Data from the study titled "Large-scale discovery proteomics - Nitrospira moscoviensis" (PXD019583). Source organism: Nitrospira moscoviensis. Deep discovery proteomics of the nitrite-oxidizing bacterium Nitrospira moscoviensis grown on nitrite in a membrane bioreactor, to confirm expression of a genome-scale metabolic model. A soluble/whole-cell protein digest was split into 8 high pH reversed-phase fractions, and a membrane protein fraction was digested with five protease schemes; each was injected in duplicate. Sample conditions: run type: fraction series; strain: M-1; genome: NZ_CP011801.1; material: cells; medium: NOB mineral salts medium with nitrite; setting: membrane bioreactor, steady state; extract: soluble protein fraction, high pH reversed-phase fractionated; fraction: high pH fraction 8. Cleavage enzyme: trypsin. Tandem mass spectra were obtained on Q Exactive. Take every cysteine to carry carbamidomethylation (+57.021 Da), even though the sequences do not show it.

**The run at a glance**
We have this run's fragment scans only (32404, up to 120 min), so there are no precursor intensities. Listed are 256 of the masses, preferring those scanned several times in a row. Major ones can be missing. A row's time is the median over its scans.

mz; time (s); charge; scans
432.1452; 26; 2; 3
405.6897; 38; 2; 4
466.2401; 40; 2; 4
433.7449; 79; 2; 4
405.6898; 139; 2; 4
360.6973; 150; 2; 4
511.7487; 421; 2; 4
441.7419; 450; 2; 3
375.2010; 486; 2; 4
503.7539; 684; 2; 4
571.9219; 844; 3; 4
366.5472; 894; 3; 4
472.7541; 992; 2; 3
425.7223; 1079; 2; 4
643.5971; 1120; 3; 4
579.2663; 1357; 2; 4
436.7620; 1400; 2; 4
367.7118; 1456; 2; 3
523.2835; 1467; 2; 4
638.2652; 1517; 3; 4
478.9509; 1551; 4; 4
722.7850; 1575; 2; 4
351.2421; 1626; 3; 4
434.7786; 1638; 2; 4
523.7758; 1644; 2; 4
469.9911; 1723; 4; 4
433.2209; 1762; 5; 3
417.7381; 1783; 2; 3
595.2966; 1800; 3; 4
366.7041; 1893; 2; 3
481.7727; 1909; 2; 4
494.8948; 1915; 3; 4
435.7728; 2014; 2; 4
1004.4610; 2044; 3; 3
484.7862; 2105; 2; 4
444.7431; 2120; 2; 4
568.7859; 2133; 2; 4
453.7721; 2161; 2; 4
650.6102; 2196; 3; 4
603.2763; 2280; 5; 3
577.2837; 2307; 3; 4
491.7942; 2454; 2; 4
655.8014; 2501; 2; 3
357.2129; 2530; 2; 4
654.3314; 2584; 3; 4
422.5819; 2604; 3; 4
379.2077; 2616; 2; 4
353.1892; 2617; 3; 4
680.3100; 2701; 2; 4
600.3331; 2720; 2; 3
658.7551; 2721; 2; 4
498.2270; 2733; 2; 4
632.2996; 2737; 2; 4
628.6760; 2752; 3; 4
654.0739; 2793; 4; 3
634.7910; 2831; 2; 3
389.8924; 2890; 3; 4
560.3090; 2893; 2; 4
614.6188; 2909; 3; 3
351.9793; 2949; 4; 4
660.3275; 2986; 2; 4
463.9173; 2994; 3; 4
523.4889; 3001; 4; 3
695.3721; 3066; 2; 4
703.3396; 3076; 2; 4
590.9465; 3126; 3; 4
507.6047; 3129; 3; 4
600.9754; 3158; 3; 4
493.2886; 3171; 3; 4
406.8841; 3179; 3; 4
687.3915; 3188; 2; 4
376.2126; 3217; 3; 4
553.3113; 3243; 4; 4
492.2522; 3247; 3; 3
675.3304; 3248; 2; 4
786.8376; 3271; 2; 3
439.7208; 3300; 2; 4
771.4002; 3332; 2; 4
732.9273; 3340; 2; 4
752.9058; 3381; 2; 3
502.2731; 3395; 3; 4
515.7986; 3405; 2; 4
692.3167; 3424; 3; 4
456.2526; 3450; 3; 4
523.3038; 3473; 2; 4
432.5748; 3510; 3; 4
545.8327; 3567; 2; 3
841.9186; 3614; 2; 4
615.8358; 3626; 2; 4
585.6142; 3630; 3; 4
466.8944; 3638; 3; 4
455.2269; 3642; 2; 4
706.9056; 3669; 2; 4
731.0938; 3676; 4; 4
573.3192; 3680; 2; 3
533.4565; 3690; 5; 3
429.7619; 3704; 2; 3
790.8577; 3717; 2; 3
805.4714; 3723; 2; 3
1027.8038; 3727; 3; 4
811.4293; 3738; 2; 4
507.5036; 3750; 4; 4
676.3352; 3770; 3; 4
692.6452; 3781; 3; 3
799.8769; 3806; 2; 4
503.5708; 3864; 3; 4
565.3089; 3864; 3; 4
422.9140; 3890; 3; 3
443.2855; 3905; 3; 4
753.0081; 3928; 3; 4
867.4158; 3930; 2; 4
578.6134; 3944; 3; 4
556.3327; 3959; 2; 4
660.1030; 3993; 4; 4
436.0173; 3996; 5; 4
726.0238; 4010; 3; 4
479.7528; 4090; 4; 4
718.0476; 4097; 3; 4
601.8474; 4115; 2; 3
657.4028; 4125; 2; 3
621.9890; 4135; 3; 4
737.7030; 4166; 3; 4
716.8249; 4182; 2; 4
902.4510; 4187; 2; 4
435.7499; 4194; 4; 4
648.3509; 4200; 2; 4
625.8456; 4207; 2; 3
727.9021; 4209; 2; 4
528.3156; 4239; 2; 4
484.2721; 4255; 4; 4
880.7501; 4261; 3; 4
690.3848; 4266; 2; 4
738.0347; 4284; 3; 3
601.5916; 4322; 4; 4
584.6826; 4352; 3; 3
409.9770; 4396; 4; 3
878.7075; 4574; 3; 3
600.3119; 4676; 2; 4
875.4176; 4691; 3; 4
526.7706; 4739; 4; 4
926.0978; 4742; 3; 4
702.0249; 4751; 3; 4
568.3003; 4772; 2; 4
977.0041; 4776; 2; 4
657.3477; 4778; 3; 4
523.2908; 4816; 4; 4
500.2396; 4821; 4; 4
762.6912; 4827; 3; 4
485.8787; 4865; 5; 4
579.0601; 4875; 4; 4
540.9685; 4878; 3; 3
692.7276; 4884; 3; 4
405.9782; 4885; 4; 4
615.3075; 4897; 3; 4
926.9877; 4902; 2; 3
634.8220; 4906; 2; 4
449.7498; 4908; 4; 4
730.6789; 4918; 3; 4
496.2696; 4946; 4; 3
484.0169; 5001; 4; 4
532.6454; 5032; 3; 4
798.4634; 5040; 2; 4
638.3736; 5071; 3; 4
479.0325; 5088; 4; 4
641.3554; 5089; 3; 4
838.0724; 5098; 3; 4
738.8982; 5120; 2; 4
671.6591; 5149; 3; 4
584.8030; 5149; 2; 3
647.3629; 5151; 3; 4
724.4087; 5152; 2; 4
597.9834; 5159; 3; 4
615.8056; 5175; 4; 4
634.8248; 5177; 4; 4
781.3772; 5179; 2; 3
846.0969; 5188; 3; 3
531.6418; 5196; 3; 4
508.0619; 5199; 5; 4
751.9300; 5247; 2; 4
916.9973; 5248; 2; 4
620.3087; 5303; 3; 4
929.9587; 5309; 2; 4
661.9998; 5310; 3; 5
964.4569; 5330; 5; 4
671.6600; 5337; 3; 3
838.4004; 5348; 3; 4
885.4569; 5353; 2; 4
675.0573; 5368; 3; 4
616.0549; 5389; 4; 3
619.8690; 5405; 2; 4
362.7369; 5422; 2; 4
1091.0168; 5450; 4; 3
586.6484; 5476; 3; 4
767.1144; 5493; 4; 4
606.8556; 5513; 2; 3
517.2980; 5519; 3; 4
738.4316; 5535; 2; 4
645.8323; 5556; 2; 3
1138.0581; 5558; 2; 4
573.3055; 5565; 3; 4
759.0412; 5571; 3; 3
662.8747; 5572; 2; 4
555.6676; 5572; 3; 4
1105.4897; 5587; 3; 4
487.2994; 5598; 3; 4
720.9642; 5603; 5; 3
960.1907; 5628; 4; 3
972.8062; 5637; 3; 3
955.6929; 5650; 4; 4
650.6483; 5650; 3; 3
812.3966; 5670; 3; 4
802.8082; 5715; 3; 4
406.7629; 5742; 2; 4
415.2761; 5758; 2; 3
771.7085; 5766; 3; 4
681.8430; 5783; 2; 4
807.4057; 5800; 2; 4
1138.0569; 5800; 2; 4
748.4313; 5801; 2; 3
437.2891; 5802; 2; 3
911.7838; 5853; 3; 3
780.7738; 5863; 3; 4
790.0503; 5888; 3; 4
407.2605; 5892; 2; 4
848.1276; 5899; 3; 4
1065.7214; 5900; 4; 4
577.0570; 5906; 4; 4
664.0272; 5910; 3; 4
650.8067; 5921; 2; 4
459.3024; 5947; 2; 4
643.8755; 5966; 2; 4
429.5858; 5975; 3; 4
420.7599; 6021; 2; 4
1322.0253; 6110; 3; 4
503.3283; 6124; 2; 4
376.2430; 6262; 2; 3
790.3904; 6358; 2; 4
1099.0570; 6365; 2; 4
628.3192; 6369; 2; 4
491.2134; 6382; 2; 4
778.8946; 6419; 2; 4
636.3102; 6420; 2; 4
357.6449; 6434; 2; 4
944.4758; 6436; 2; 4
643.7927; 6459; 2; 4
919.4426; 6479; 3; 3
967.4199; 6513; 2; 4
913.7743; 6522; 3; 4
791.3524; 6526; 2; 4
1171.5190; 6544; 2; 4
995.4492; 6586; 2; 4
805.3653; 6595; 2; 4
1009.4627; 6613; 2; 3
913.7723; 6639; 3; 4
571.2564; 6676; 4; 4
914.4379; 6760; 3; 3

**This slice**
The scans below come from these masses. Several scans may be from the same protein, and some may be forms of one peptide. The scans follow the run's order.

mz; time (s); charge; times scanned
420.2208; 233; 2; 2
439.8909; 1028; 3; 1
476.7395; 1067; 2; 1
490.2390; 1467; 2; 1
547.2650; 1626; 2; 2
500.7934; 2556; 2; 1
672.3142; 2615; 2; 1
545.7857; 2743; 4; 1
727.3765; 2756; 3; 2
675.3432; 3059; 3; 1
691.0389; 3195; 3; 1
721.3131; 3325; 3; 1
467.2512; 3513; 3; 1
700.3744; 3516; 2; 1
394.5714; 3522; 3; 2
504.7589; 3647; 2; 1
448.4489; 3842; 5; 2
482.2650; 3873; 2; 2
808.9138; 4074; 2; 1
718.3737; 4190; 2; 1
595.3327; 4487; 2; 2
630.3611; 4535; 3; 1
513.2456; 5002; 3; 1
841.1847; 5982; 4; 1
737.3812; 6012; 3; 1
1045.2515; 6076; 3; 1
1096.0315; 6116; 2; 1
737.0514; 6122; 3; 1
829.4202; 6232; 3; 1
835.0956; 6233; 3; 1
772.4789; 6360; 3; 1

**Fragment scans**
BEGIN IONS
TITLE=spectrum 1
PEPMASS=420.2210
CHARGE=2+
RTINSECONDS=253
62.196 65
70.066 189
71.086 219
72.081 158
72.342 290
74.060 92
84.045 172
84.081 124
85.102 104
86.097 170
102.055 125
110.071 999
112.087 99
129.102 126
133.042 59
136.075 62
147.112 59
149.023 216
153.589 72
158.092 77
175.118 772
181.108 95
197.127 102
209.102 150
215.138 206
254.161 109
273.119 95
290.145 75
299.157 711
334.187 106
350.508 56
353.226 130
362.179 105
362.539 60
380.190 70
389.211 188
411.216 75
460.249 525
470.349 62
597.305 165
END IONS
Candidate peptides:
  ELHAVDR - near certain, 99%
Fragment ions: 175.118 is y1, 290.145 is y2, 389.211 is y3, 460.249 is y4, 597.305 is y5, 299.157 is y5 2+, 380.190 is b3, 158.092 is y1-NH3, 273.119 is y2-NH3, 362.179 is b3-H2O, 102.055 is a1, 215.138 is a2, 411.216 is precursor-H2O 2+, 181.108 is internal HA-CO, 209.102 is internal HA, 72.081 is imm(V), 84.045 is imm(E-H2O), 86.097 is imm(L/I), 110.071 is imm(H), 112.087 is imm(R-NH3)

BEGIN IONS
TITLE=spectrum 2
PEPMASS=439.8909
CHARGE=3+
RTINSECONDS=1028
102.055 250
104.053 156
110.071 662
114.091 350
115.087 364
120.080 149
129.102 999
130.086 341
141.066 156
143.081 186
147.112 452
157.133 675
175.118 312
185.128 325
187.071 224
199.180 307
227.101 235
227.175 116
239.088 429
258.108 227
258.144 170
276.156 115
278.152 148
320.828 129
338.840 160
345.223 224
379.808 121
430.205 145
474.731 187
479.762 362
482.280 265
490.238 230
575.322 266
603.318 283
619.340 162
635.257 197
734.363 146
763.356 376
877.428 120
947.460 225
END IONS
Candidate peptides:
  LAGEAISERDEK - very likely, 90%
Fragment ions: 147.112 is y1, 276.156 is y2, 763.356 is y6, 185.128 is b2, 129.102 is y1-H2O, 130.086 is y1-NH3, 258.144 is y2-H2O, 430.205 is y7-NH3 2+, 157.133 is a2, 258.108 is internal AGE, 102.055 is imm(E)

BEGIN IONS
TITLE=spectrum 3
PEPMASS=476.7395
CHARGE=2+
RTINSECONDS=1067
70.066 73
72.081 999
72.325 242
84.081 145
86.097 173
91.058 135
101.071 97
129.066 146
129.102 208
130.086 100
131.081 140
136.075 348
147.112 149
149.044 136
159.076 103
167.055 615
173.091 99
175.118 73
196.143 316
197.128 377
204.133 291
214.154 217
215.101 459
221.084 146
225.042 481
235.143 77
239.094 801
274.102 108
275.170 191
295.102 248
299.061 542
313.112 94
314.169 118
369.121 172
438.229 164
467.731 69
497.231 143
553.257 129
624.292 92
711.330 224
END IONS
Candidate peptides:
  QISADYAGK - near certain, 99%
Fragment ions: 147.112 is y1, 204.133 is y2, 275.170 is y3, 438.229 is y4, 553.257 is y5, 624.292 is y6, 711.330 is y7, 129.102 is y1-H2O, 130.086 is y1-NH3, 497.231 is b5-H2O, 101.071 is a1, 214.154 is a2, 467.731 is precursor-H2O 2+, 274.102 is internal SAD, 84.081 is imm(K-NH3), 86.097 is imm(L/I), 136.075 is imm(Y)

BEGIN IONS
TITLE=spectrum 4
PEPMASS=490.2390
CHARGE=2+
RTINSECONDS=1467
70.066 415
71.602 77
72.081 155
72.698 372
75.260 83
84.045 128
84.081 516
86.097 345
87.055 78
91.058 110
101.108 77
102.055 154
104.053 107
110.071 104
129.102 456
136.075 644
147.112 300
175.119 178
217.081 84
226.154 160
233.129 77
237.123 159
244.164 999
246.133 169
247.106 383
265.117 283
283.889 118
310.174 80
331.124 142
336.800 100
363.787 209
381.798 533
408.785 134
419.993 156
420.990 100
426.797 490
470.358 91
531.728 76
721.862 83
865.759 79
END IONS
Candidate peptides:
  TMM(ox)VAWPK - likely, 80%
  TM(ox)MVAWPK - long shot, 10%
Fragment ions for the first candidate: 147.112 is y1, 244.164 is y2, 129.102 is y1-H2O, 226.154 is y2-H2O, 70.066 is imm(P), 72.081 is imm(V), 84.081 is imm(K-NH3), 101.108 is imm(K), 104.053 is imm(M)

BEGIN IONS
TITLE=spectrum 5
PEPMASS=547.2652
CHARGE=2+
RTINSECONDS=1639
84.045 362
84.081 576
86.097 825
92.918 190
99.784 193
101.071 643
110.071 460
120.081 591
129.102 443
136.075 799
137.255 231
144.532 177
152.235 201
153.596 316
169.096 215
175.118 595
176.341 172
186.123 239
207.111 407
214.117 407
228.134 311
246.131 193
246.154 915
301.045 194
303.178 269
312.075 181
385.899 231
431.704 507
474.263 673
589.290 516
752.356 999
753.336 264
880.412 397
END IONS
Candidate peptides:
  GGVQYDVEAR - near certain, 99%
Fragment ions: 175.118 is y1, 246.154 is y2, 474.263 is y4, 589.290 is y5, 752.356 is y6, 880.412 is y7, 214.117 is b3, 431.704 is y7-H2O 2+, 186.123 is a3, 228.134 is internal VQ, 84.045 is imm(E-H2O), 101.071 is imm(Q), 136.075 is imm(Y)

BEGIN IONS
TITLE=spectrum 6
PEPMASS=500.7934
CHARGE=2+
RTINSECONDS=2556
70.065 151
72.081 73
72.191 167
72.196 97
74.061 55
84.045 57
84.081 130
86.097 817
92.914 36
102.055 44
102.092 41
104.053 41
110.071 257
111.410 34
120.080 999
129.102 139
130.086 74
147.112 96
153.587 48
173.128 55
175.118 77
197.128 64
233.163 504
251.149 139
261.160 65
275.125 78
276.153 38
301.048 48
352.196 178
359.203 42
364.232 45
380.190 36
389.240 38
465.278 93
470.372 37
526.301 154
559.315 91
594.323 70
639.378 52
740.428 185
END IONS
Candidate peptides:
  FLTIHLEK - near certain, 99%
Fragment ions: 147.112 is y1, 276.153 is y2, 389.240 is y3, 526.301 is y4, 639.378 is y5, 740.428 is y6, 261.160 is b2, 129.102 is y1-H2O, 130.086 is y1-NH3, 233.163 is a2, 251.149 is internal IH, 352.196 is internal TIH, 364.232 is internal IHL, 380.190 is internal HLE, 465.278 is internal LTIH, 74.061 is imm(T), 84.045 is imm(E-H2O), 84.081 is imm(K-NH3), 86.097 is imm(L/I), 102.055 is imm(E), 110.071 is imm(H), 120.080 is imm(F)

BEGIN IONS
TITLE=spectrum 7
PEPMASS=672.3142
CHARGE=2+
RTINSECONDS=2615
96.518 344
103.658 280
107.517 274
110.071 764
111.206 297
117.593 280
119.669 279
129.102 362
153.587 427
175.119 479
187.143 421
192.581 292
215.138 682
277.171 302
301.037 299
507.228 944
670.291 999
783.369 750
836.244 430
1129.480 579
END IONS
Candidate peptides:
  LTGSSDLYGMSGR - very likely, 90%
Fragment ions: 175.119 is y1, 507.228 is y5, 670.291 is y6, 783.369 is y7, 1129.480 is y11, 215.138 is b2, 187.143 is a2

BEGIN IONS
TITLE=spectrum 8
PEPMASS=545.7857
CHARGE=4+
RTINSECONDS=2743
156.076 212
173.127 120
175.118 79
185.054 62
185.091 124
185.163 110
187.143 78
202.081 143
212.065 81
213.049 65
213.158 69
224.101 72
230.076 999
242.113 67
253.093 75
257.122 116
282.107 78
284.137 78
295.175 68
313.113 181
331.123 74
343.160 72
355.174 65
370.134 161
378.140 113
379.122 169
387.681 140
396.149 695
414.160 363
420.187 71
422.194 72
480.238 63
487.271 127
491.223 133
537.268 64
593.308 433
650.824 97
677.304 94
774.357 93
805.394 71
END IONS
Candidate peptides:
  GTTVIVATHDPDVMAQVNRR - very likely, 90%
Fragment ions: 175.118 is y1, 487.271 is y8 2+, 593.308 is y10 2+, 650.824 is y11 2+, 805.394 is y14 2+, 537.268 is y14 3+, 242.113 is b3-H2O

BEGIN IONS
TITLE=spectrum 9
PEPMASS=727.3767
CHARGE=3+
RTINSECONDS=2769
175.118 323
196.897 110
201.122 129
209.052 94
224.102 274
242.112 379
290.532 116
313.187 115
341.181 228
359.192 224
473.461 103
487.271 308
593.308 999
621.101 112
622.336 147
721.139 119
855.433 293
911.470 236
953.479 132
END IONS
Same neutral mass as scan 8, in a different charge state and at about the same time. The peaks in common include that scan's y1, y8 2+ and y10 2+.
Candidate peptides:
  GTTVIVATHDPDVMAQVNRR - toss-up, 60%
  another sequence or form - toss-up, 40%
Fragment ions: 175.118 is y1, 487.271 is y8 2+, 593.308 is y10 2+, 911.470 is y16 2+, 359.192 is b4, 242.112 is b3-H2O, 341.181 is b4-H2O, 201.122 is internal TV

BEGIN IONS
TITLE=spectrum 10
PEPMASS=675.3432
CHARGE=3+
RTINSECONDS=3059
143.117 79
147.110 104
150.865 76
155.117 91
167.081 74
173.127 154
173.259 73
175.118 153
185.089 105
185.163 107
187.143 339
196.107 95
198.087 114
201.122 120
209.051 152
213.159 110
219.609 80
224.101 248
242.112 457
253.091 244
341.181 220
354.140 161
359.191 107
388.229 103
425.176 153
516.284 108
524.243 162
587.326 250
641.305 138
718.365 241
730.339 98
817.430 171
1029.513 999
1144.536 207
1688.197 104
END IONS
Candidate peptides:
  GTTVIVATHDPDVMAQVNR - near certain, 99%
Fragment ions: 175.118 is y1, 388.229 is y3, 516.284 is y4, 587.326 is y5, 718.365 is y6, 817.430 is y7, 1029.513 is y9, 1144.536 is y10, 641.305 is y11 2+, 359.191 is b4, 242.112 is b3-H2O, 341.181 is b4-H2O, 173.127 is internal TV-CO, 185.163 is internal VI-CO, 201.122 is internal TV, 213.159 is internal VI, 253.091 is internal HD, 354.140 is internal THD, 425.176 is internal ATHD

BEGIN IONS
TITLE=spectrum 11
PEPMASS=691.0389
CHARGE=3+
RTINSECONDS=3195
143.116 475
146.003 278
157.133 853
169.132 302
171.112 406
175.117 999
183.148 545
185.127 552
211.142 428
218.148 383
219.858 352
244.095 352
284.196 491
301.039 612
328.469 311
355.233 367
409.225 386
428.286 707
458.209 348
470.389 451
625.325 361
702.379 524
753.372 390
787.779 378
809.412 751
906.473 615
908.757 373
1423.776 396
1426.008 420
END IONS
Candidate peptides:
  IAVAVLAEHMGHGGSAAAPLAK - very likely, 90%
Fragment ions: 218.148 is y2, 428.286 is y4, 809.412 is y17 2+, 185.127 is b2, 284.196 is b3, 355.233 is b4, 157.133 is a2

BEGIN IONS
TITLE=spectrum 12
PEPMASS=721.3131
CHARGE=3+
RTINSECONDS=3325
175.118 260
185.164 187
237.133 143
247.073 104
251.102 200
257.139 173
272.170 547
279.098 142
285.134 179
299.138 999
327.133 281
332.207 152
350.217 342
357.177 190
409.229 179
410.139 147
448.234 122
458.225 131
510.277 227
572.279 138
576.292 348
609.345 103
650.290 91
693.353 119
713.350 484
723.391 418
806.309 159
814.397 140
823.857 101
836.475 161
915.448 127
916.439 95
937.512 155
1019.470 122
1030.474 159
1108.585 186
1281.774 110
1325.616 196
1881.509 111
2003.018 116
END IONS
Candidate peptides:
  YYMDYTGCGNTLNVTHPR - near certain, 99%
Fragment ions: 175.118 is y1, 272.170 is y2, 409.229 is y3, 510.277 is y4, 609.345 is y5, 723.391 is y6, 836.475 is y7, 937.512 is y8, 1108.585 is y10, 1325.616 is y12, 327.133 is b2, 299.138 is a2, 247.073 is internal MD, 251.102 is internal DY-CO, 279.098 is internal DY, 410.139 is internal YMD

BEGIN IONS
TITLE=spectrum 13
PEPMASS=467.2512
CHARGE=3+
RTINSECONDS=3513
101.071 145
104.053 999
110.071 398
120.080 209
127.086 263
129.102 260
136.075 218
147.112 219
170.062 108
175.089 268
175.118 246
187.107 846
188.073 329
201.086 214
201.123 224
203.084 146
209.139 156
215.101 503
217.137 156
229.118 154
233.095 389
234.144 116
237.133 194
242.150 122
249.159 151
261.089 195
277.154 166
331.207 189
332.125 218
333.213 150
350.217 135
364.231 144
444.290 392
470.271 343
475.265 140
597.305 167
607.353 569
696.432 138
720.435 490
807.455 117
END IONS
Candidate peptides:
  MEAMIQLIHVSK - near certain, 99%
Fragment ions: 147.112 is y1, 234.144 is y2, 333.213 is y3, 470.271 is y4, 696.432 is y6, 261.089 is b2, 332.125 is b3, 129.102 is y1-H2O, 233.095 is a2, 350.217 is internal IHV, 364.231 is internal LIH, 101.071 is imm(Q), 104.053 is imm(M), 110.071 is imm(H)

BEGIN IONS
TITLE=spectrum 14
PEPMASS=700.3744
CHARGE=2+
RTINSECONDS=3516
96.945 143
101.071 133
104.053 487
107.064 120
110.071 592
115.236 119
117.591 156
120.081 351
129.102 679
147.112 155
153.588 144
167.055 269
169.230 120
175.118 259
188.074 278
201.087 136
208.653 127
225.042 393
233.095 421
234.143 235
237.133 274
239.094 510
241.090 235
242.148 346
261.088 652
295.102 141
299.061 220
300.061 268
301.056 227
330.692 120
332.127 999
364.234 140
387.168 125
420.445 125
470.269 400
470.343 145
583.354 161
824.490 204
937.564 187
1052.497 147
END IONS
Same neutral mass as scan 13, at another charge and at about the same time. The peaks in common include that scan's b2, b3, y1, y2 and y4.
Candidate peptides:
  MEAMIQLIHVSK - near certain, 99%
Fragment ions: 147.112 is y1, 234.143 is y2, 470.269 is y4, 583.354 is y5, 824.490 is y7, 937.564 is y8, 261.088 is b2, 332.127 is b3, 129.102 is y1-H2O, 233.095 is a2, 364.234 is internal LIH, 101.071 is imm(Q), 104.053 is imm(M), 110.071 is imm(H)

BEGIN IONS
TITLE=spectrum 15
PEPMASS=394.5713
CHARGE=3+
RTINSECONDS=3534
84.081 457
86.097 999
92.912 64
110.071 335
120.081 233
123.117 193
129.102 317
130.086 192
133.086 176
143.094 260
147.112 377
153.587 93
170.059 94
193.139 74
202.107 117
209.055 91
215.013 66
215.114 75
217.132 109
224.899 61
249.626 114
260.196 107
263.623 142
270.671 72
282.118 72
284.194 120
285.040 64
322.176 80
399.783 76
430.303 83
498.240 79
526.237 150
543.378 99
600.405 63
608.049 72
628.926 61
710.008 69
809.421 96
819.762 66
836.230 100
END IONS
Candidate peptides:
  PFSGHLIGLLK - near certain, 99%
Fragment ions: 147.112 is y1, 260.196 is y2, 430.303 is y4, 543.378 is y5, 526.237 is b5, 263.623 is b5 2+, 809.421 is b8, 129.102 is y1-H2O, 130.086 is y1-NH3, 217.132 is a2, 282.118 is internal SGH, 284.194 is internal LIG, 84.081 is imm(K-NH3), 86.097 is imm(L/I), 110.071 is imm(H), 120.081 is imm(F)

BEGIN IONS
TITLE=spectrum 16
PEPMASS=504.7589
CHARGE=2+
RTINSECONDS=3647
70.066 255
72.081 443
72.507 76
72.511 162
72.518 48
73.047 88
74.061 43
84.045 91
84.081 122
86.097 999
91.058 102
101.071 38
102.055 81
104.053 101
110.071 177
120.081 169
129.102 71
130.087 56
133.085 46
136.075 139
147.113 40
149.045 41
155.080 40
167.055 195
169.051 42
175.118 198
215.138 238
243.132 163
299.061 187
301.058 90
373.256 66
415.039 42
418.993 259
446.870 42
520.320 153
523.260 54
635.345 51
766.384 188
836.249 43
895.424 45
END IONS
Candidate peptides:
  LEMDFVVR - near certain, 99%
Fragment ions: 175.118 is y1, 373.256 is y3, 520.320 is y4, 635.345 is y5, 766.384 is y6, 895.424 is y7, 243.132 is b2, 215.138 is a2, 72.081 is imm(V), 84.045 is imm(E-H2O), 86.097 is imm(L/I), 102.055 is imm(E), 104.053 is imm(M), 120.081 is imm(F)

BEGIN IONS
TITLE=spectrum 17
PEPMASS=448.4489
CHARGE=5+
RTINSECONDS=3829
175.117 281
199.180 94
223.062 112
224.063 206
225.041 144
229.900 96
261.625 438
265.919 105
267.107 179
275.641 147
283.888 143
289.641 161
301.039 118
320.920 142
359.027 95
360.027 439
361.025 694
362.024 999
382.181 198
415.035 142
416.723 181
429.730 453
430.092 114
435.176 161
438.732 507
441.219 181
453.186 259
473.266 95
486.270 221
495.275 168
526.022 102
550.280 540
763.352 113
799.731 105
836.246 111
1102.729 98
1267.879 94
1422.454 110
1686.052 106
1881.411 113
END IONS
Candidate peptides:
  GRPIVDHTLLFLLNAHHER - very likely, 90%
Fragment ions: 175.117 is y1, 441.219 is y3, 289.641 is y4 2+, 763.352 is y6, 382.181 is y6 2+, 438.732 is b8 2+, 495.275 is b9 2+, 429.730 is b8-H2O 2+, 486.270 is b9-H2O 2+

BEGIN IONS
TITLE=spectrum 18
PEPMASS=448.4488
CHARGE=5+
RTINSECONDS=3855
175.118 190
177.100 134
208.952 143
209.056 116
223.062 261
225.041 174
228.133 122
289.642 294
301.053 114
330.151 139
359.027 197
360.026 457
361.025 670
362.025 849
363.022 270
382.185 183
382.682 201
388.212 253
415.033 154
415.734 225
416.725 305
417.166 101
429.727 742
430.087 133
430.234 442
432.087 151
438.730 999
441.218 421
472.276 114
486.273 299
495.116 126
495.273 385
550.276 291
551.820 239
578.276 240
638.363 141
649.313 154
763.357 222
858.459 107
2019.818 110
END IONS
Same precursor as scan 17 and at about the same time. The peaks in common include scan 17's b8 2+, b9 2+, y1, y3, y4 2+, y6 and y6 2+.
Candidate peptides:
  GRPIVDHTLLFLLNAHHER - near certain, 99%
Fragment ions: 175.118 is y1, 441.218 is y3, 578.276 is y4, 289.642 is y4 2+, 649.313 is y5, 763.357 is y6, 382.185 is y6 2+, 858.459 is y14 2+, 638.363 is b6, 388.212 is b7 2+, 438.730 is b8 2+, 495.273 is b9 2+, 551.820 is b10 2+, 429.727 is b8-H2O 2+, 486.273 is b9-H2O 2+, 228.133 is internal LN

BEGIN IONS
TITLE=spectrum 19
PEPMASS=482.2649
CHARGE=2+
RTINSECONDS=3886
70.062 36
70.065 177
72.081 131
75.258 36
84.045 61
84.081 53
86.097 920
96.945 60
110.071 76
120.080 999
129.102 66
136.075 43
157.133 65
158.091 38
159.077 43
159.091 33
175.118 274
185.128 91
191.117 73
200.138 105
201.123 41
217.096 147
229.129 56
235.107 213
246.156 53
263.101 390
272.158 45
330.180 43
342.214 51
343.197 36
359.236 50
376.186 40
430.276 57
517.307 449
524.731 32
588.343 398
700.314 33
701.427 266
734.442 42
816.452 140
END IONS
Candidate peptides:
  FDLASALAR - near certain, 99%
Fragment ions: 175.118 is y1, 246.156 is y2, 359.236 is y3, 430.276 is y4, 517.307 is y5, 588.343 is y6, 701.427 is y7, 816.452 is y8, 263.101 is b2, 376.186 is b3, 158.091 is y1-NH3, 229.129 is y2-NH3, 342.214 is y3-NH3, 235.107 is a2, 157.133 is internal LA-CO, 159.077 is internal AS, 185.128 is internal LA, 272.158 is internal LAS, 343.197 is internal LASA, 86.097 is imm(L/I), 120.080 is imm(F)

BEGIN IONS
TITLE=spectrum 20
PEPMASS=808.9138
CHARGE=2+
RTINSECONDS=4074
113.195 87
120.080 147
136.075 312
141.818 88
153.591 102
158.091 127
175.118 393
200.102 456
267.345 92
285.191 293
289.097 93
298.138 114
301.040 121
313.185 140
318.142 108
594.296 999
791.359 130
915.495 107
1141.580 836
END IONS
Candidate peptides:
  AAGLYPEAELGELQR - very likely, 90%
Fragment ions: 175.118 is y1, 915.495 is y8, 1141.580 is y10, 200.102 is b3, 313.185 is b4, 158.091 is y1-NH3, 285.191 is a4, 298.138 is internal PEA, 136.075 is imm(Y)

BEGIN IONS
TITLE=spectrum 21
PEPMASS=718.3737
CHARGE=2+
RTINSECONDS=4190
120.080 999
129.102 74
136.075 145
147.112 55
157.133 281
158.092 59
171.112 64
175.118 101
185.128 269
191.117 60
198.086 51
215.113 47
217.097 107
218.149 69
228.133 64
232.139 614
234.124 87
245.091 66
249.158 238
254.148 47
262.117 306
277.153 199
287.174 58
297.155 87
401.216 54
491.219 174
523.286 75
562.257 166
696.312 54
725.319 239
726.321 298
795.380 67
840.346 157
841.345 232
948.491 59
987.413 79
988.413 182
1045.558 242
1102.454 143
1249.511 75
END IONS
Candidate peptides:
  QSVVQVVSDFEAK - very likely, 90%
Fragment ions: 147.112 is y1, 218.149 is y2, 696.312 is y6, 795.380 is y7, 129.102 is y1-H2O, 198.086 is b2-H2O, 297.155 is b3-H2O, 287.174 is a3, 120.080 is imm(F)
Likely interfering peptide: LAFNFDYASGDGR (2+), giving 175.118 is y1, 185.128 is b2, 232.139 is y2, 491.219 is y5, 562.257 is y6, 725.319 is y7, 840.346 is y8, 987.413 is y9

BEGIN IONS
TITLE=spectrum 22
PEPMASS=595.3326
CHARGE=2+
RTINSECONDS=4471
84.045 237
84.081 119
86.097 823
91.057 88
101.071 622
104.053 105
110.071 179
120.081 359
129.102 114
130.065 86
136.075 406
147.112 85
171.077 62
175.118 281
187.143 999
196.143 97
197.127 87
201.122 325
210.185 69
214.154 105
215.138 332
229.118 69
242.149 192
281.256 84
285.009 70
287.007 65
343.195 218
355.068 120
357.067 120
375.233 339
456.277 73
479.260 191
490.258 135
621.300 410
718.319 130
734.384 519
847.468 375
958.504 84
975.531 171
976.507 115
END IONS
Candidate peptides:
  TLQLIMDSLR - near certain, 99%
Fragment ions: 175.118 is y1, 375.233 is y3, 490.258 is y4, 621.300 is y5, 734.384 is y6, 847.468 is y7, 975.531 is y8, 215.138 is b2, 343.195 is b3, 456.277 is b4, 958.504 is y8-NH3, 479.260 is y8-H2O 2+, 197.127 is b2-H2O, 187.143 is a2, 201.122 is internal SL, 214.154 is internal LQ-CO, 242.149 is internal LQ, 84.045 is imm(Q-NH3), 86.097 is imm(L/I), 101.071 is imm(Q), 104.053 is imm(M)

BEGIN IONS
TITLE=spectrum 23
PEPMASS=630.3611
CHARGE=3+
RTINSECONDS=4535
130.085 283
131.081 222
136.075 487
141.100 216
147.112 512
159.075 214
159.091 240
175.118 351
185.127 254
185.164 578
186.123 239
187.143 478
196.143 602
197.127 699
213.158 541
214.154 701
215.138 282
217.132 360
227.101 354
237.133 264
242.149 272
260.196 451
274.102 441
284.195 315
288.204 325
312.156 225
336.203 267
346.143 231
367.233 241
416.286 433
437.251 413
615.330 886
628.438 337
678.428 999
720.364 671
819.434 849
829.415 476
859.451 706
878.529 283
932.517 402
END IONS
Candidate peptides:
  QISADYAGKDLVLVGVLK - very likely, 90%
Fragment ions: 147.112 is y1, 260.196 is y2, 416.286 is y4, 628.438 is y6, 242.149 is b2, 130.085 is y1-NH3, 312.156 is b3-NH3, 214.154 is a2, 274.102 is internal SAD, 136.075 is imm(Y)
Likely interfering peptide: VHVTPGEVLVPFPELEK (3+), giving 237.133 is b2, 336.203 is b3, 437.251 is b4, 615.330 is y5, 720.364 is b7, 819.434 is b8, 859.451 is y7, 932.517 is b9

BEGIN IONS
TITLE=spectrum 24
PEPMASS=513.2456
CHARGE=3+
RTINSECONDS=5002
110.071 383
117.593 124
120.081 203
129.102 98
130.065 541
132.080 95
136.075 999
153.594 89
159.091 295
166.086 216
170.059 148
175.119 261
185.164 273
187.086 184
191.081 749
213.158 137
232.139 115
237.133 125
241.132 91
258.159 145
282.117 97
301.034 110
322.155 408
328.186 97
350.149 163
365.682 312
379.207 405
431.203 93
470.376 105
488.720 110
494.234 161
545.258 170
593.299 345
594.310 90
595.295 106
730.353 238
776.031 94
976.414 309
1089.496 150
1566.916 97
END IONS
Candidate peptides:
  YWVLDMHVDGFR - near certain, 98%
Fragment ions: 175.119 is y1, 379.207 is y3, 494.234 is y4, 593.299 is y5, 730.353 is y6, 365.682 is y6 2+, 431.203 is y7 2+, 976.414 is y8, 488.720 is y8 2+, 1089.496 is y9, 545.258 is y9 2+, 350.149 is b2, 322.155 is a2, 185.164 is internal VL-CO, 213.158 is internal VL, 237.133 is internal HV, 328.186 is internal VLD, 110.071 is imm(H), 120.081 is imm(F), 136.075 is imm(Y), 159.091 is imm(W)

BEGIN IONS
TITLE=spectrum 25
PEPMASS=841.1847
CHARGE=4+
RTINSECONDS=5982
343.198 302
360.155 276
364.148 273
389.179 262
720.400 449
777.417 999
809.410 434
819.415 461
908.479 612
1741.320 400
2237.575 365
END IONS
Candidate peptides:
  TLHSAGIEVILDVVYNHTAEGNHLGPTLSFR with an M+1 precursor - toss-up, 45%
  TLHSAGIEVILDVVYNHTAEGN(deam)HLGPTLSFR - long shot, 10%
  another sequence or form - toss-up, 45%
Fragment ions for the first candidate: 720.400 is y6, 777.417 is y7, 809.410 is b8, 908.479 is b9

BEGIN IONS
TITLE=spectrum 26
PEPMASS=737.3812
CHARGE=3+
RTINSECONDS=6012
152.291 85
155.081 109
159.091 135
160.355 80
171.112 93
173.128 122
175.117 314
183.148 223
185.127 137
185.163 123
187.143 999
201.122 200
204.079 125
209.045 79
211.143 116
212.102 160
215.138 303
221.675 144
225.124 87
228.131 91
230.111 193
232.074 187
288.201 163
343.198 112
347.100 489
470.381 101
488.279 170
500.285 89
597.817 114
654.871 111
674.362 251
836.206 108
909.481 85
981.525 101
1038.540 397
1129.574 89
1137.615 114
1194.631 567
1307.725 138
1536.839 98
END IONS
Candidate peptides:
  TLCADIGTALGVGGHLWALER - near certain, 99%
Fragment ions: 175.117 is y1, 488.279 is y4, 674.362 is y5, 981.525 is y8, 1038.540 is y9, 1137.615 is y10, 1194.631 is y11, 597.817 is y11 2+, 1307.725 is y12, 1536.839 is y15, 215.138 is b2, 909.481 is y18-H2O 2+, 187.143 is a2, 171.112 is internal IG, 185.127 is internal AL, 204.079 is internal CA-CO, 212.102 is internal GTA-H2O, 230.111 is internal GTA, 232.074 is internal CA, 343.198 is internal IGTA, 347.100 is internal CAD, 159.091 is imm(W)

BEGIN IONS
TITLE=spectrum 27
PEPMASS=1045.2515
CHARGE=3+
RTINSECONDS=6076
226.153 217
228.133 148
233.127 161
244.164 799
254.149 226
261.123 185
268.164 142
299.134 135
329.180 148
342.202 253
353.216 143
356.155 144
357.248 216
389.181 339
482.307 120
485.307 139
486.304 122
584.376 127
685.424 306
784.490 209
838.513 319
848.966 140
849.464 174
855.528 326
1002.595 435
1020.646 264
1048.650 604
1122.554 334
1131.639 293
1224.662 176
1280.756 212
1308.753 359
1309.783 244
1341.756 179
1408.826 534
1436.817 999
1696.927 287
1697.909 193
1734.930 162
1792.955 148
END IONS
Candidate peptides:
  VLELNIRPLPYQPSNGPLEFAVTVQLPK with an M+1 precursor - very likely, 90%
  VLELNIRPLPYQPSN(deam)GPLEFAVTVQLPK - long shot, 10%
Fragment ions for the first candidate: 244.164 is y2, 357.248 is y3, 485.307 is y4, 584.376 is y5, 685.424 is y6, 784.490 is y7, 855.528 is y8, 1002.595 is y9, 1131.639 is y10, 1696.927 is y16, 848.966 is y16 2+, 342.202 is b3, 838.513 is b7, 1048.650 is b9, 1308.753 is b11, 1436.817 is b12, 1224.662 is b22 2+, 226.153 is y2-H2O, 1408.826 is a12, 228.133 is internal LN, 233.127 is internal PY-CO, 261.123 is internal PY, 268.164 is internal GPL, 299.134 is internal PSN, 329.180 is internal TVQ, 356.155 is internal PSNG, 389.181 is internal PYQ, 849.464 is y16 2+ iso1

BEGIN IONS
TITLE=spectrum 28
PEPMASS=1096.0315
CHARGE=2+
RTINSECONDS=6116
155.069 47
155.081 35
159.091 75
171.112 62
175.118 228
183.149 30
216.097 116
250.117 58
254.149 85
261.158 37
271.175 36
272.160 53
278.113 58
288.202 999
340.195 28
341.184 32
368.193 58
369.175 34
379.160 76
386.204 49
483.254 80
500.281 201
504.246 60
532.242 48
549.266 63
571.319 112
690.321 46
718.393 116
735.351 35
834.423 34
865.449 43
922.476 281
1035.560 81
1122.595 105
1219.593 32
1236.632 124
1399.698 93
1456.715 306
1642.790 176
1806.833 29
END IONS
Candidate peptides:
  GLTNYWGYNSIGFFAPDIR - near certain, 99%
Fragment ions: 175.118 is y1, 288.202 is y2, 500.281 is y4, 571.319 is y5, 718.393 is y6, 865.449 is y7, 922.476 is y8, 1035.560 is y9, 1122.595 is y10, 1236.632 is y11, 1399.698 is y12, 1456.715 is y13, 1642.790 is y14, 171.112 is b2, 272.160 is b3, 386.204 is b4, 549.266 is b5, 735.351 is b6, 271.175 is y2-NH3, 483.254 is y4-NH3, 254.149 is b3-H2O, 368.193 is b4-H2O, 369.175 is b4-NH3, 532.242 is b5-NH3, 216.097 is internal TN, 250.117 is internal NY-CO, 278.113 is internal NY, 379.160 is internal TNY, 159.091 is imm(W)

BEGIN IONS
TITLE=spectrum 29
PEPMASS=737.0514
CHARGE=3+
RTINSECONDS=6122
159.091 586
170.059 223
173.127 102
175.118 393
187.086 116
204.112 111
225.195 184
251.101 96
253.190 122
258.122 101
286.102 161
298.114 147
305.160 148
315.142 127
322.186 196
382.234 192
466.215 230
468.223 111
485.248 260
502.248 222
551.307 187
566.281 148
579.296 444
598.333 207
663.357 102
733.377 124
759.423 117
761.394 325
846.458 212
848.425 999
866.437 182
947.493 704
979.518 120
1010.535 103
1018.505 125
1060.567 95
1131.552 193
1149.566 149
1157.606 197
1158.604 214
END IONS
Candidate peptides:
  AWAHLPGLTDSLVSYLYFR - near certain, 99%
Fragment ions: 175.118 is y1, 322.186 is y2, 485.248 is y3, 598.333 is y4, 761.394 is y5, 848.425 is y6, 1060.567 is y8, 258.122 is b2, 466.215 is b4, 579.296 is b5, 733.377 is b7, 846.458 is b8, 947.493 is b9, 1149.566 is b11, 305.160 is y2-NH3, 468.223 is y3-NH3, 1131.552 is b11-H2O, 566.281 is b11-H2O 2+, 551.307 is a5, 251.101 is internal SY, 159.091 is imm(W)

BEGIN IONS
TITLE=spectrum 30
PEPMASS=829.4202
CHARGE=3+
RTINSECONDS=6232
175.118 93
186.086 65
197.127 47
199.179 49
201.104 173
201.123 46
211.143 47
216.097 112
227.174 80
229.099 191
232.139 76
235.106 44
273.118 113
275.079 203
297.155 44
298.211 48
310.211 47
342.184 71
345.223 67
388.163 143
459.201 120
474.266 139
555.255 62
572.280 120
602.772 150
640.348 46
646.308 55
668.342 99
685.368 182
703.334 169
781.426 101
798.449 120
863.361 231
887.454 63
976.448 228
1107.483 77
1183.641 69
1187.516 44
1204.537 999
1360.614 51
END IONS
Candidate peptides:
  NCLALLLLSQGVPMLCGGDEIGR - near certain, 99%
Fragment ions: 175.118 is y1, 232.139 is y2, 345.223 is y3, 474.266 is y4, 646.308 is y6, 703.334 is y7, 863.361 is y8, 976.448 is y9, 1107.483 is y10, 1204.537 is y11, 602.772 is y11 2+, 1360.614 is y13, 275.079 is b2, 388.163 is b3, 459.201 is b4, 572.280 is b5, 685.368 is b6, 798.449 is b7, 1183.641 is b11, 1187.516 is y11-NH3, 555.255 is b5-NH3, 668.342 is b6-NH3, 781.426 is b7-NH3, 186.086 is internal QG, 197.127 is internal VP, 199.179 is internal LL-CO, 201.104 is internal PM-CO, 201.123 is internal LS, 216.097 is internal SQ, 227.174 is internal LL, 229.099 is internal PM, 273.118 is internal SQG, 298.211 is internal LAL, 342.184 is internal PML

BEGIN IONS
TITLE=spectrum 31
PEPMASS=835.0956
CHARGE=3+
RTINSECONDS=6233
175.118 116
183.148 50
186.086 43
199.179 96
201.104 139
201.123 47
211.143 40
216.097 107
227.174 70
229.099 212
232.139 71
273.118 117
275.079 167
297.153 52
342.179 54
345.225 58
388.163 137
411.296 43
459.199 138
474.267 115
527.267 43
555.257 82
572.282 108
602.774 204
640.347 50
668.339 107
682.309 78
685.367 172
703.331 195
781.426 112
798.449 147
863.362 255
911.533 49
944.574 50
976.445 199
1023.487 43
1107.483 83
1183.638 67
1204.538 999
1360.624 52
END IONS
Candidate peptides:
  NCLALLLLSQGVPM(ox)LCGGDEIGR with an M+1 precursor - very likely, 85%
  NCLALLLLSQGVP(ox)MLCGGDEIGR with an M+1 precursor - long shot, 5%
Fragment ions for the first candidate: 175.118 is y1, 232.139 is y2, 345.225 is y3, 474.267 is y4, 703.331 is y7, 863.362 is y8, 976.445 is y9, 275.079 is b2, 388.163 is b3, 459.199 is b4, 572.282 is b5, 685.367 is b6, 798.449 is b7, 911.533 is b8, 1183.638 is b11, 555.257 is b5-NH3, 668.339 is b6-NH3, 781.426 is b7-NH3, 186.086 is internal QG, 199.179 is internal LL-CO, 201.123 is internal LS, 216.097 is internal SQ, 227.174 is internal LL, 273.118 is internal SQG, 411.296 is internal LALL

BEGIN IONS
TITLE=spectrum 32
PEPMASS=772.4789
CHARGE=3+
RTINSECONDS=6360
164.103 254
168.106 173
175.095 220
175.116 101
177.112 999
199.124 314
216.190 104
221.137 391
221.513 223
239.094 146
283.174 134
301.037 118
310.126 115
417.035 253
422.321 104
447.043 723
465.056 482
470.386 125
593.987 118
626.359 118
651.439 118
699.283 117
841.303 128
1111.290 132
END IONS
Candidate peptides: no confident match

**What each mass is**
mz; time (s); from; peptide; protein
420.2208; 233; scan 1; ELHAVDR; glgX
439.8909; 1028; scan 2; LAGEAISERDEK; glgX
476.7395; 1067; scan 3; QISADYAGK; hpt
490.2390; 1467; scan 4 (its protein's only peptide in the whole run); TMM(ox)VAWPK (site uncertain); Uncharacterized protein (A0A0K2G7J4) (rests on one peptide)
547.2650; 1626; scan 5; GGVQYDVEAR; glgX
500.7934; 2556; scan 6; FLTIHLEK; rpsF
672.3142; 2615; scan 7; LTGSSDLYGMSGR; glgX
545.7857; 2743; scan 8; GTTVIVATHDPDVMAQVNRR; ftsE
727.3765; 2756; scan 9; GTTVIVATHDPDVMAQVNRR (uncertain); ftsE, if the peptide is right
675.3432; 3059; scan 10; GTTVIVATHDPDVMAQVNR; ftsE
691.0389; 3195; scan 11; IAVAVLAEHMGHGGSAAAPLAK; mrdA
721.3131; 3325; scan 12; YYMDYTGCGNTLNVTHPR; glgX
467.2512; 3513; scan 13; MEAMIQLIHVSK; ftsE
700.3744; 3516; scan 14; MEAMIQLIHVSK; ftsE
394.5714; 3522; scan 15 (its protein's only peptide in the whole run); PFSGHLIGLLK; Uncharacterized protein (A0A0K2GIM4) (rests on one peptide)
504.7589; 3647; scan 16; LEMDFVVR; PilZ domain-containing protein (A0A0K2GI58)
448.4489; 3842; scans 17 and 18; GRPIVDHTLLFLLNAHHER; glgX
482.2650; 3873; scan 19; FDLASALAR; glgX
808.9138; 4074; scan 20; AAGLYPEAELGELQR; mrdA
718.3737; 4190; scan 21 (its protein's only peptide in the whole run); QSVVQVVSDFEAK; Putative Transcriptional regulator, Crp/Fnr family (A0A0K2GFD1) (rests on one peptide)
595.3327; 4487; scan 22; TLQLIMDSLR; glgX
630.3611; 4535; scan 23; QISADYAGKDLVLVGVLK; hpt
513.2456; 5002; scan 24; YWVLDMHVDGFR; glgX
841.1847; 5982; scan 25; TLHSAGIEVILDVVYNHTAEGNHLGPTLSFR with an M+1 precursor (only a guess); glgX, if the peptide is right
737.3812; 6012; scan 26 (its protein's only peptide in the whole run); TLCADIGTALGVGGHLWALER; truB (rests on one peptide)
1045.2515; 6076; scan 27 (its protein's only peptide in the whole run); VLELNIRPLPYQPSNGPLEFAVTVQLPK with an M+1 precursor; Uncharacterized protein (A0A0K2G7J4) (rests on one peptide)
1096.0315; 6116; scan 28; GLTNYWGYNSIGFFAPDIR; glgX
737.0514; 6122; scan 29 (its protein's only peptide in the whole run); AWAHLPGLTDSLVSYLYFR; Putative DNA polymerase IV, family X (N-terminal) (A0A0K2GGJ0) (rests on one peptide)
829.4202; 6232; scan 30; NCLALLLLSQGVPMLCGGDEIGR; glgX
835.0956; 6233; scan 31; NCLALLLLSQGVPM(ox)LCGGDEIGR with an M+1 precursor (site uncertain); glgX
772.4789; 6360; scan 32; unassigned; -

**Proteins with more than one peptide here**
- Scans 1, 2, 5, 7, 12, 17, 18, 19, 22, 24, 28, 30 and 31: 11 peptides of Glycogen operon protein GlgX-like protein (glgX, A0A0K2GH55). These scans cover residues 228-246, 313-368, 437-449, 517-539, 631-661 and 696-705 of its 715 residues. Scan 25 may belong here too.
- Scans 3 and 23: 2 peptides of Hypoxanthine phosphoribosyltransferase (hpt, A0A0K2GBF0). These scans cover residues 25-42 of its 180 residues.
- Scans 4 and 27: 2 peptides of Uncharacterized protein (NITMOv2_0482, A0A0K2G7J4). These scans cover residues 40-67 and 152-159 of its 166 residues.
- Scans 8, 10, 13 and 14: 3 peptides of Cell division ATP-binding protein FtsE (ftsE, A0A0K2GG77). These scans cover residues 1-12 and 189-208 of its 225 residues. Scan 9 may belong here too.
- Scans 11 and 20: 2 peptides of Penicillin-binding protein 2 (mrdA, A0A0K2G8K4). These scans cover residues 2-16 and 569-590 of its 622 residues.